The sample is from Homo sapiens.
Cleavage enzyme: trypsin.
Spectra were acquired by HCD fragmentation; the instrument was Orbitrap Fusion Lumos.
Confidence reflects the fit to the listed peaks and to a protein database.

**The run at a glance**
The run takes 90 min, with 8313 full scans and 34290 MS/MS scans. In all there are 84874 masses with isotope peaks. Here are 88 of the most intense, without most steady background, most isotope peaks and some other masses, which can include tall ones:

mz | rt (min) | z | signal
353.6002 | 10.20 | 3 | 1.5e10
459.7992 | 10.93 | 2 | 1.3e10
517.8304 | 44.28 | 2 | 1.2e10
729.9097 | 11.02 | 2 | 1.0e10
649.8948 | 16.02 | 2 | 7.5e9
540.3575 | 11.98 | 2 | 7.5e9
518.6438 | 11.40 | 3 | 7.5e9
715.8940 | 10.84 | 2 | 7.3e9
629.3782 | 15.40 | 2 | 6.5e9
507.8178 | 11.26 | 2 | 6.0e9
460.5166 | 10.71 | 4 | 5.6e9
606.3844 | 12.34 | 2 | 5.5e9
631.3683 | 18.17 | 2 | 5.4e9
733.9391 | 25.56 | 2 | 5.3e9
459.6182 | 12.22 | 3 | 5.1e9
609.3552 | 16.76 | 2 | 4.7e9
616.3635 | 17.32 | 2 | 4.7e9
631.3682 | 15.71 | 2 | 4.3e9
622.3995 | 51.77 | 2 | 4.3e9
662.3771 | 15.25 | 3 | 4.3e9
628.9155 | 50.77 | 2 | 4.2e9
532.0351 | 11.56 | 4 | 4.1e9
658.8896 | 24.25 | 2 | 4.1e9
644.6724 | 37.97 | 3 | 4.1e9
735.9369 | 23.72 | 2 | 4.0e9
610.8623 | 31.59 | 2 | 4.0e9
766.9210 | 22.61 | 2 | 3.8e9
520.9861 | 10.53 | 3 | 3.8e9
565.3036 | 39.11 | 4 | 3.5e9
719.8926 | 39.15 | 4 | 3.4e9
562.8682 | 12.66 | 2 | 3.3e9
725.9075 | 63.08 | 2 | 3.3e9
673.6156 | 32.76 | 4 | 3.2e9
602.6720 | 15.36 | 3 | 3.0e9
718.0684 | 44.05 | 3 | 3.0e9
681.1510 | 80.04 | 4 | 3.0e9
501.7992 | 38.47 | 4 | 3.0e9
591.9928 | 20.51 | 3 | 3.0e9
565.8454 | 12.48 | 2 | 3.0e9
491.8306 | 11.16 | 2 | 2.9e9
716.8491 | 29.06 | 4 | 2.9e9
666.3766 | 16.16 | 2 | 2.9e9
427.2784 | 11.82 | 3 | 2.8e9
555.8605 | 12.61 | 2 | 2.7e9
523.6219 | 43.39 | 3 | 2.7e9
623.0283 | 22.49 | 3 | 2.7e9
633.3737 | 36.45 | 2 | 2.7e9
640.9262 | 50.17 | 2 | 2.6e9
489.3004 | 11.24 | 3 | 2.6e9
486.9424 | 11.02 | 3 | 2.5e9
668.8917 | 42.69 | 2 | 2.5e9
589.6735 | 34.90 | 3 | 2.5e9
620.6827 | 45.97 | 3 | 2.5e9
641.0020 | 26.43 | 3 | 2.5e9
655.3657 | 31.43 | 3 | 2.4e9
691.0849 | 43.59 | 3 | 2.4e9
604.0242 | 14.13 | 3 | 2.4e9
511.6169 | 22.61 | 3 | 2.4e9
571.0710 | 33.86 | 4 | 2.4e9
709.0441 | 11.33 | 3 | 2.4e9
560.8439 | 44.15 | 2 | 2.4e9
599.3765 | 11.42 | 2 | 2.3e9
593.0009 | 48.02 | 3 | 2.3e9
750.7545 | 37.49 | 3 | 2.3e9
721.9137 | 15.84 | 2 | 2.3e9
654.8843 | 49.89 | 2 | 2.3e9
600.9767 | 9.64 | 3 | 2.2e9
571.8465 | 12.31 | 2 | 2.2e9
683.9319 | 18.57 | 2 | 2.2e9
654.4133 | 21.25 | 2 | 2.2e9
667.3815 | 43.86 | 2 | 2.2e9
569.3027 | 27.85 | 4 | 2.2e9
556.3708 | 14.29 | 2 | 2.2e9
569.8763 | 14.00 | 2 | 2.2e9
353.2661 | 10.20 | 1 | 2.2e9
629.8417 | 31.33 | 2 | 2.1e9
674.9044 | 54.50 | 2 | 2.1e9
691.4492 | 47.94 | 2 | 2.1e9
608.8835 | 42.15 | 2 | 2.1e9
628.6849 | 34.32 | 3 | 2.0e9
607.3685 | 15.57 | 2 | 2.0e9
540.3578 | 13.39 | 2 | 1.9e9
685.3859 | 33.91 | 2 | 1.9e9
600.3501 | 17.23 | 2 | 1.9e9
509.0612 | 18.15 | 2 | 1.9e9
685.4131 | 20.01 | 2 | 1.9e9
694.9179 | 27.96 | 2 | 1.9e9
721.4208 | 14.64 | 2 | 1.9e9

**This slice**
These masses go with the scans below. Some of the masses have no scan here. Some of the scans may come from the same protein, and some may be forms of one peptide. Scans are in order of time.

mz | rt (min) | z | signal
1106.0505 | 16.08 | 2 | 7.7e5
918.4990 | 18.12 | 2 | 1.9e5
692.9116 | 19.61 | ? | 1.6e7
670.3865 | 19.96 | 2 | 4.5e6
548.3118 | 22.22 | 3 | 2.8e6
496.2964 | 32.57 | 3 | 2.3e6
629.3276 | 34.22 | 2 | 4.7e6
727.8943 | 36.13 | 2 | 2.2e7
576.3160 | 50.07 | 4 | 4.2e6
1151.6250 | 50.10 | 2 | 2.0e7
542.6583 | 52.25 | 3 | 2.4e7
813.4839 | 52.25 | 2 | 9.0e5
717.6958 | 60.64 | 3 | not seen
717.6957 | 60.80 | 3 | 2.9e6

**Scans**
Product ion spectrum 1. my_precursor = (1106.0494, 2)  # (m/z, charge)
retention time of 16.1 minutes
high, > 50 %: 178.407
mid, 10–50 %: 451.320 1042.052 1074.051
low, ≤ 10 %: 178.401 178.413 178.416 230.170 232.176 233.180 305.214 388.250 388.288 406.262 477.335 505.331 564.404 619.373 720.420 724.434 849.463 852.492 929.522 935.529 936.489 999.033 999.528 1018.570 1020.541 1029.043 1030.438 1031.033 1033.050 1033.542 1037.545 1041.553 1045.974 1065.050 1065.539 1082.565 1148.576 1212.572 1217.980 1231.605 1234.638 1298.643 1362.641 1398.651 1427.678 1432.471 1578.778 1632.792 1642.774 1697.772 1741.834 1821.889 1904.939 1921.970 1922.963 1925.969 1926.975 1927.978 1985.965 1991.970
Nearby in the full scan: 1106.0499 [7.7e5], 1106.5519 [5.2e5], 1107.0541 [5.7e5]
Labelled peaks: tag ion = 305.214 | b1 = 406.262 | y1 = 451.320 | a2 = 477.335 | b2 = 505.331 | y2 = 564.404 | b3 = 619.373 | b4 = 720.420 | y3 = 724.434 | b5 = 849.463 | y4 = 852.492 | y5-CH4SO = 935.529 | b6 = 936.489 | y5 = 999.528 | a7 = 1037.545 | b7 = 1065.539 | precursor-CH4SO^2+ = 1074.051 | y6-CH4SO = 1082.565 | b8-CH4SO = 1148.576 | b8 = 1212.572 | y8-CH4SO = 1298.643 | y8 = 1362.641 | y9-CH4SO = 1427.678 | y11-CH4SO = 1642.774 | y12-CH4SO = 1741.834
Matches:
  [TMTpro]-TVNTESEM[Oxidation]M[Oxidation]QC[Carbamidomethyl]LK[TMTpro] [0.99]
Source protein: Kinesin-like protein KIF21A (KIF21A, Q7Z4S6)

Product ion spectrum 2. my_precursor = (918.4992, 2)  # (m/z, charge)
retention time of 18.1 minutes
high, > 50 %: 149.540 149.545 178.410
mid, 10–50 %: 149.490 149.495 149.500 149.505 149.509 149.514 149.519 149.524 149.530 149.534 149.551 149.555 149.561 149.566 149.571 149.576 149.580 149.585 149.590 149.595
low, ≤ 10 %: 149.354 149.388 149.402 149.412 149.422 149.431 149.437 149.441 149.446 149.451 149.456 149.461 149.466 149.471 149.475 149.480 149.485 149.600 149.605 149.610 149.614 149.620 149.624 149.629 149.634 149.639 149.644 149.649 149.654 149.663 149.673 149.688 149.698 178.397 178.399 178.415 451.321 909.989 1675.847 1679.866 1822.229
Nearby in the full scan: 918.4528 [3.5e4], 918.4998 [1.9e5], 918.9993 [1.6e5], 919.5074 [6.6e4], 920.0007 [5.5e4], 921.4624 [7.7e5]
Labelled peaks: y1 = 451.321 | precursor-NH3^2+ = 909.989
Matches:
  [TMTpro]-GNFGQANYSAAK[TMTpro] [0.30]
Source protein: Peroxisomal multifunctional enzyme type 2 (HSD17B4, P51659), if the peptide is right

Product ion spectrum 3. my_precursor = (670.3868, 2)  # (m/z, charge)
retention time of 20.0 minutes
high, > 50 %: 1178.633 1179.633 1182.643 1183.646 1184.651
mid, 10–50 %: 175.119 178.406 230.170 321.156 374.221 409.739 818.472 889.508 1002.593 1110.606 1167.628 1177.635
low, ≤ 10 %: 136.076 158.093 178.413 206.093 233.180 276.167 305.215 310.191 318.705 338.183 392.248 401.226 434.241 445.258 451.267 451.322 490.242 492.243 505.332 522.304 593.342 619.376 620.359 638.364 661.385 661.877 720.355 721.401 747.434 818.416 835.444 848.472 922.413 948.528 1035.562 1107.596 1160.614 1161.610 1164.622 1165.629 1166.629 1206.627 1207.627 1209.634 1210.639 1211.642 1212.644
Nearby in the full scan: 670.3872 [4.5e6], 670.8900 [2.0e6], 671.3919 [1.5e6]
Labelled peaks: Y immonium = 136.076 | y1-NH3 = 158.093 | y1 = 175.119 | tag ion = 305.215 | y2-NH3 = 321.156 | y2 = 338.183 | b1 = 392.248 | y3-NH3 = 434.241 | y3 = 451.267 | b2 = 505.332 | y4 = 522.304 | y5 = 593.342 | b3 = 619.376 | precursor-H2O^2+ = 661.385 | precursor-NH3^2+ = 661.877 | y6 = 721.401 | b4 = 747.434 | y7-NH3 = 818.416 | b5 = 818.472 | y7 = 835.444 | b6 = 889.508 | y8 = 948.528 | b7 = 1002.593
Matches:
  [TMTpro]-SLNQAALYR [0.99]
Source protein: Peroxisomal multifunctional enzyme type 2 (HSD17B4, P51659)

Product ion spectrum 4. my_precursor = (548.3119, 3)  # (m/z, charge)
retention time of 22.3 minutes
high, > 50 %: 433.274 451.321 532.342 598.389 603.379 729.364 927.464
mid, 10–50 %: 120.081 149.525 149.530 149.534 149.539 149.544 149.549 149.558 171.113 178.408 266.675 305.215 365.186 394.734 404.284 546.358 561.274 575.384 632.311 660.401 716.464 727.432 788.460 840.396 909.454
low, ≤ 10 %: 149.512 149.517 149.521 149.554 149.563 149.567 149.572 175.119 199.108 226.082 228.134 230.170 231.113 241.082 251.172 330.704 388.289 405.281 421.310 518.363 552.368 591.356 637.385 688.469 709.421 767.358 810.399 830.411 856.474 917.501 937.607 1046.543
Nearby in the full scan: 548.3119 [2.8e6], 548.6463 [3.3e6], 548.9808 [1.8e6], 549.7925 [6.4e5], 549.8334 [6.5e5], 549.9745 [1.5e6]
Labelled peaks: y1 = 175.119 | tag ion = 305.215 | y7^2+ = 365.186 | b1 = 404.284 | b2 = 532.342 | y5 = 561.274 | a3 = 575.384 | b3 = 603.379 | y6 = 632.311 | a4 = 688.469 | b4 = 716.464 | y7 = 729.364 | y8 = 830.411 | y9-H2O = 909.454 | y9 = 927.464
Matches:
  [TMTpro]-VQALPTPATNGNR [0.99]
Source protein: Kinesin-like protein KIF21A (KIF21A, Q7Z4S6)

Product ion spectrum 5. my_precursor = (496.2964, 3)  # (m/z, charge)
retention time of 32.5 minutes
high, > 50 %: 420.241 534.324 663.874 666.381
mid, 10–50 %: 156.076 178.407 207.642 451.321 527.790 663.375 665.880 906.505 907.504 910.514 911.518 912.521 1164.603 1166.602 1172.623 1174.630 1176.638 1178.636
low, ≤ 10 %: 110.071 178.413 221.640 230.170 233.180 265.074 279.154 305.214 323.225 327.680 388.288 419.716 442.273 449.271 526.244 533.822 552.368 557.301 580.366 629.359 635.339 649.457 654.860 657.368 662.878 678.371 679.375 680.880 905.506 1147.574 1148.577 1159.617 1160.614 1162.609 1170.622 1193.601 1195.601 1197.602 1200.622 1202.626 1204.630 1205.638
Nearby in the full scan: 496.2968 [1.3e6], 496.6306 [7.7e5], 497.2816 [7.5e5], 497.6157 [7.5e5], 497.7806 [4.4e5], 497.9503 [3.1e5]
Labelled peaks: tag ion = 305.214 | b1 = 420.241 | y5^2+ = 449.271 | y1 = 451.321 | y7^2+ = 534.324 | y3 = 649.457
Matches:
  [TMTpro]-DIGPEVVK[TMTpro] with a sodium ion in place of a proton (+21.982 Da) (unlocalised) [0.85]
Source protein: Peroxisomal multifunctional enzyme type 2 (HSD17B4, P51659)

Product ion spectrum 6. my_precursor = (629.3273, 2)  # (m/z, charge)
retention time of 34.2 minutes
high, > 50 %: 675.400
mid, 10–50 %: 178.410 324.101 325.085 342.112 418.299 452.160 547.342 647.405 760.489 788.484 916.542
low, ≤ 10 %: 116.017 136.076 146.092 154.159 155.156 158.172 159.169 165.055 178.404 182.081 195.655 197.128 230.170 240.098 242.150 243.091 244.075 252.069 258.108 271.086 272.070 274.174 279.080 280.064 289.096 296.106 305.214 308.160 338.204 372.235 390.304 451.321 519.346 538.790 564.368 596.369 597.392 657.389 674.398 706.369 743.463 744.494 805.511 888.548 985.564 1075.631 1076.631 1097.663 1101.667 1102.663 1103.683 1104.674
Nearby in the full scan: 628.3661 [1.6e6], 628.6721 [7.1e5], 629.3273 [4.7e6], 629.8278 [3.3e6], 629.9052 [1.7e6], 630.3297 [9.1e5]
Labelled peaks: Y immonium = 136.076 | y1 = 182.081 | internal EQ-H2O = 240.098 | internal QI = 242.150 | internal EQ = 258.108 | internal QC[Carbamidomethyl] = 289.096 | tag ion = 305.214 | y2-H2O = 324.101 | y2 = 342.112 | a1 = 390.304 | b1 = 418.299 | y3-H2O = 452.160 | a2 = 519.346 | b2 = 547.342 | a3 = 647.405 | b3-H2O = 657.389 | b3 = 675.400 | a4 = 760.489 | b4 = 788.484 | a5 = 888.548 | b5 = 916.542
Matches:
  [TMTpro]-IEQIQC[Carbamidomethyl]Y [0.99]
Source protein: Nuclear pore complex protein Nup98-Nup96 (NUP98, P52948)

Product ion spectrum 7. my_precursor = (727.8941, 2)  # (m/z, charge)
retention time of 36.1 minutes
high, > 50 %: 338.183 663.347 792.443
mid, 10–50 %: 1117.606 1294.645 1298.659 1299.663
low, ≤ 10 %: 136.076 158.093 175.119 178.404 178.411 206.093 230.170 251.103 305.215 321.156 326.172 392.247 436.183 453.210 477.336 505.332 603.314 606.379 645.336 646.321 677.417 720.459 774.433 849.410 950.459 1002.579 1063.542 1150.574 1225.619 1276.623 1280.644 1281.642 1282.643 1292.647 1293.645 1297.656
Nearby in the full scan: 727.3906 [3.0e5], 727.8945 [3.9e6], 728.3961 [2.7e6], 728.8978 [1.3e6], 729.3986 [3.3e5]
Labelled peaks: Y immonium = 136.076 | y1-NH3 = 158.093 | y1 = 175.119 | tag ion = 305.215 | y2-NH3 = 321.156 | internal DPL = 326.172 | y2 = 338.183 | b1 = 392.247 | y3-NH3 = 436.183 | y3 = 453.210 | a2 = 477.336 | b2 = 505.332 | b3 = 606.379 | y5-H2O = 645.336 | y5-NH3 = 646.321 | y5 = 663.347 | b4 = 677.417 | b5-H2O = 774.433 | b5 = 792.443 | y7 = 849.410 | y8 = 950.459 | b7 = 1002.579 | y9 = 1063.542 | b8 = 1117.606
Matches:
  [TMTpro]-SITADPLDYR [0.99]
Source protein: Nuclear pore complex protein Nup98-Nup96 (NUP98, P52948)

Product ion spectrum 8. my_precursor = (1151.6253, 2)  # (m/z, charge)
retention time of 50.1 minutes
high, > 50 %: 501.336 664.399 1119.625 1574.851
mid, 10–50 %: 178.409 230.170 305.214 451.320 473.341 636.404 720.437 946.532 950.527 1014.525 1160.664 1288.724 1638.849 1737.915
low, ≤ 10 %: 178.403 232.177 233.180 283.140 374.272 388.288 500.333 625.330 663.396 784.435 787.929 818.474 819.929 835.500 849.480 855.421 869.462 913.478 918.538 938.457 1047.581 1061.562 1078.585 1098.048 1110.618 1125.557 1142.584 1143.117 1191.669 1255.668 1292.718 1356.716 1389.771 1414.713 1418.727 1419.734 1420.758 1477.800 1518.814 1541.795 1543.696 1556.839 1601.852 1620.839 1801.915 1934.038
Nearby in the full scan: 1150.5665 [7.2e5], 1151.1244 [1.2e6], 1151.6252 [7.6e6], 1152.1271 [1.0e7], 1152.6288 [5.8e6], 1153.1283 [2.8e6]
Labelled peaks: internal PGQ = 283.140 | tag ion = 305.214 | a1 = 374.272 | y1 = 451.320 | a2 = 473.341 | b2 = 501.336 | internal PGQTLQ = 625.330 | a3 = 636.404 | b3 = 664.399 | y3-CH4SO = 720.437 | y3 = 784.435 | y11-CH4SO^2+ = 787.929 | b5 = 818.474 | y11^2+ = 819.929 | y4-CH4SO = 849.480 | y4 = 913.478 | a6 = 918.538 | b6 = 946.532 | y5-CH4SO = 950.527 | y5 = 1014.525 | b7 = 1047.581 | y6-CH4SO = 1078.585 | precursor-CH4SO^2+ = 1119.625 | y6-NH3 = 1125.557 | y6 = 1142.584 | precursor-NH3^2+ = 1143.117 | b8 = 1160.664 | y7-CH4SO = 1191.669 | y7 = 1255.668 | b9 = 1288.724 | y8-CH4SO = 1292.718 | y8 = 1356.716 | b10 = 1389.771 | y10-CH4SO = 1477.800 | b11 = 1518.814 | y10 = 1541.795 | y11-CH4SO = 1574.851 | b12-CH4SO = 1601.852 | y11-H2O = 1620.839 | y11 = 1638.849 | y12-CH4SO = 1737.915 | y12 = 1801.915
Matches:
  [TMTpro]-PVYPGQTLQTEM[Oxidation]WK[TMTpro] [0.95]
Source protein: Peroxisomal multifunctional enzyme type 2 (HSD17B4, P51659)

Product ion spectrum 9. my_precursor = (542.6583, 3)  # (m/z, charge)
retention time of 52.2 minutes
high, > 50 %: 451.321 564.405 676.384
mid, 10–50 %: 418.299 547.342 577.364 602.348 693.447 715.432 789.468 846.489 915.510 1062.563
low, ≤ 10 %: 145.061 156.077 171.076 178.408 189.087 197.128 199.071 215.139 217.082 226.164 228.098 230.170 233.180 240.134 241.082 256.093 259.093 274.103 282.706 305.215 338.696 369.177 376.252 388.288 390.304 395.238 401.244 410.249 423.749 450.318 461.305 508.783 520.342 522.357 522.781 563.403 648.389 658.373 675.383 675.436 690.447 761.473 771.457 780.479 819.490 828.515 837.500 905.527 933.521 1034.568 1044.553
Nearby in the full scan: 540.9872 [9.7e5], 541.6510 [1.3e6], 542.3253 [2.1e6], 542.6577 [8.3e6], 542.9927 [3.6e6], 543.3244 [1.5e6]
Labelled peaks: internal GS = 145.061 | internal SE-CO = 189.087 | internal SE-H2O = 199.071 | internal SE = 217.082 | y1^2+ = 226.164 | internal EE-H2O = 241.082 | internal GSE-H2O = 256.093 | internal EE = 259.093 | internal GSE = 274.103 | y2^2+ = 282.706 | tag ion = 305.215 | a1 = 390.304 | y5-H2O^2+ = 410.249 | b1 = 418.299 | y1 = 451.321 | b2 = 547.342 | y2 = 564.405 | a3 = 648.389 | b3-H2O = 658.373 | y3-H2O = 675.436 | b3 = 676.384 | y3 = 693.447 | a4 = 761.473 | b4-H2O = 771.457 | y4 = 780.479 | b4 = 789.468 | y5-H2O = 819.490 | y5 = 837.500 | b5 = 846.489 | a6 = 905.527 | b6-H2O = 915.510 | b6 = 933.521 | a7 = 1034.568 | b7-H2O = 1044.553 | b7 = 1062.563
Matches:
  [TMTpro]-IEELGSELK[TMTpro] [0.99]
Source protein: DNA polymerase alpha subunit B (POLA2, Q14181)

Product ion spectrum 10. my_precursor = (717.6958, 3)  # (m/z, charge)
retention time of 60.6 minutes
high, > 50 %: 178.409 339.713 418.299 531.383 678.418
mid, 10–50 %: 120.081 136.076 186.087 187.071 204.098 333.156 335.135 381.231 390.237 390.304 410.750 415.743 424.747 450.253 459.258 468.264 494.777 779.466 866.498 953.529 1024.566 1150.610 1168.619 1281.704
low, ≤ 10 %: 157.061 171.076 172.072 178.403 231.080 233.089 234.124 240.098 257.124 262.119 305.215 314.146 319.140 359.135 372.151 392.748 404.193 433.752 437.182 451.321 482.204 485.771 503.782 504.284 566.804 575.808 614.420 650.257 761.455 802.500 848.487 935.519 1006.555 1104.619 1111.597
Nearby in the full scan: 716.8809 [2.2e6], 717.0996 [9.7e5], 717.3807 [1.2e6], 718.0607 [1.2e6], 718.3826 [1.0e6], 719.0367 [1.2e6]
Labelled peaks: F immonium = 120.081 | Y immonium = 136.076 | internal GN = 172.072 | y2-H2O = 186.087 | y2-NH3 = 187.071 | y2 = 204.098 | internal NF-CO = 234.124 | internal GQA = 257.124 | internal NF = 262.119 | tag ion = 305.215 | y3-H2O = 314.146 | internal GNF = 319.140 | internal FGQ = 333.156 | internal YGN = 335.135 | y4-NH3 = 372.151 | a1 = 390.304 | internal FGQA = 404.193 | b1 = 418.299 | internal YGNF = 482.204 | b2 = 531.383 | b3-CH4SO = 614.420 | b3 = 678.418 | b4-H2O = 761.455 | b4 = 779.466 | b5-CH4SO = 802.500 | b5-H2O = 848.487 | b5 = 866.498 | b6-H2O = 935.519 | b6 = 953.529 | b7-H2O = 1006.555 | b7 = 1024.566 | b9-CH4SO = 1104.619 | b8 = 1111.597 | b9-H2O = 1150.610 | b9 = 1168.619 | b10 = 1281.704
Matches:
  [TMTpro]-IIM[Oxidation]TSSASGIYGNFGQAN [0.99]
Source protein: Peroxisomal multifunctional enzyme type 2 (HSD17B4, P51659)

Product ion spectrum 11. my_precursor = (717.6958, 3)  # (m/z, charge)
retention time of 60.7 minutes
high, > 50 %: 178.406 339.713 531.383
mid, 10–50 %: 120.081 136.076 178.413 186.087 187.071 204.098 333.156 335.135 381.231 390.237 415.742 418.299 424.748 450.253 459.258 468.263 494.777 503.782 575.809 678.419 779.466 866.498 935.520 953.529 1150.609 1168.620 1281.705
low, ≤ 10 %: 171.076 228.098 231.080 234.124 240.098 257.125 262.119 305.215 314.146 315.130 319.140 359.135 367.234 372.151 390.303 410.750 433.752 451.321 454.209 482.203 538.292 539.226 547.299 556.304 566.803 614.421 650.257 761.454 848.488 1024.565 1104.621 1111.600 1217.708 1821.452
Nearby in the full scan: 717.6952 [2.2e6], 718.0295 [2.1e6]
Same precursor as scan 10 and at about the same time. Recurring here: scan 10's b4, b5, b6, b7, b8, b9, b10 and y2.
Labelled peaks: F immonium = 120.081 | Y immonium = 136.076 | y2-H2O = 186.087 | y2-NH3 = 187.071 | y2 = 204.098 | internal NF-CO = 234.124 | internal GQA = 257.125 | internal NF = 262.119 | tag ion = 305.215 | y3-H2O = 314.146 | y3-NH3 = 315.130 | internal GNF = 319.140 | internal FGQ = 333.156 | internal YGN = 335.135 | y4-NH3 = 372.151 | a1 = 390.303 | b1 = 418.299 | internal YGNF = 482.203 | b2 = 531.383 | b3-CH4SO = 614.421 | b3 = 678.419 | b4-H2O = 761.454 | b4 = 779.466 | b5-H2O = 848.488 | b5 = 866.498 | b6-H2O = 935.520 | b6 = 953.529 | b7 = 1024.565 | b9-CH4SO = 1104.621 | b8 = 1111.600 | b9-H2O = 1150.609 | b9 = 1168.620 | b10-CH4SO = 1217.708 | b10 = 1281.705
Matches:
  [TMTpro]-IIM[Oxidation]TSSASGIYGNFGQAN [0.99]
Source protein: Peroxisomal multifunctional enzyme type 2 (HSD17B4, P51659)

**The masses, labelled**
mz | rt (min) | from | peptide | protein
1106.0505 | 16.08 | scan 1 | [TMTpro]-TVNTESEM[Oxidation]M[Oxidation]QC[Carbamidomethyl]LK[TMTpro] | KIF21A
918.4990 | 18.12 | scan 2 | [TMTpro]-GNFGQANYSAAK[TMTpro] (only a guess) | HSD17B4, if the peptide is right
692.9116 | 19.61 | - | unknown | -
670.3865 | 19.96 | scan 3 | [TMTpro]-SLNQAALYR | HSD17B4
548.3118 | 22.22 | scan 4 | [TMTpro]-VQALPTPATNGNR | KIF21A
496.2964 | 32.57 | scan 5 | [TMTpro]-DIGPEVVK[TMTpro] and a sodium ion in place of a proton (+21.982 Da), position not fixed by the fragments | HSD17B4
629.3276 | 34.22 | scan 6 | [TMTpro]-IEQIQC[Carbamidomethyl]Y | NUP98
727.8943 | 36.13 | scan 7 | [TMTpro]-SITADPLDYR | NUP98
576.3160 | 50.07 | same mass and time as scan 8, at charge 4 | [TMTpro]-PVYPGQTLQTEM[Oxidation]WK[TMTpro] | HSD17B4
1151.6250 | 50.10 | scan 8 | [TMTpro]-PVYPGQTLQTEM[Oxidation]WK[TMTpro] | HSD17B4
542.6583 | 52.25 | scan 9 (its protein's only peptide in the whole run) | [TMTpro]-IEELGSELK[TMTpro] | POLA2 (rests on one peptide)
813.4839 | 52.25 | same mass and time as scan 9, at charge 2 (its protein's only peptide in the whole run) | [TMTpro]-IEELGSELK[TMTpro] | POLA2 (rests on one peptide)
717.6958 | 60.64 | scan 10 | [TMTpro]-IIM[Oxidation]TSSASGIYGNFGQAN | HSD17B4
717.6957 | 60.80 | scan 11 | [TMTpro]-IIM[Oxidation]TSSASGIYGNFGQAN | HSD17B4

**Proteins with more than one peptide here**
- Scans 1 and 4: 2 peptides of Kinesin-like protein KIF21A (KIF21A, Q7Z4S6). These scans cover residues 194-206 and 889-901 of its 1674 residues.
- Scans 3, 5, 8, 10 and 11: 4 peptides of Peroxisomal multifunctional enzyme type 2 (HSD17B4, P51659). These scans cover residues 146-163, 498-506, 566-579 and 637-644 of its 736 residues. Scan 2 may belong here too.
- Scans 6 and 7: 2 peptides of Nuclear pore complex protein Nup98-Nup96 (NUP98, P52948). These scans cover residues 1514-1523 and 1730-1736 of its 1817 residues.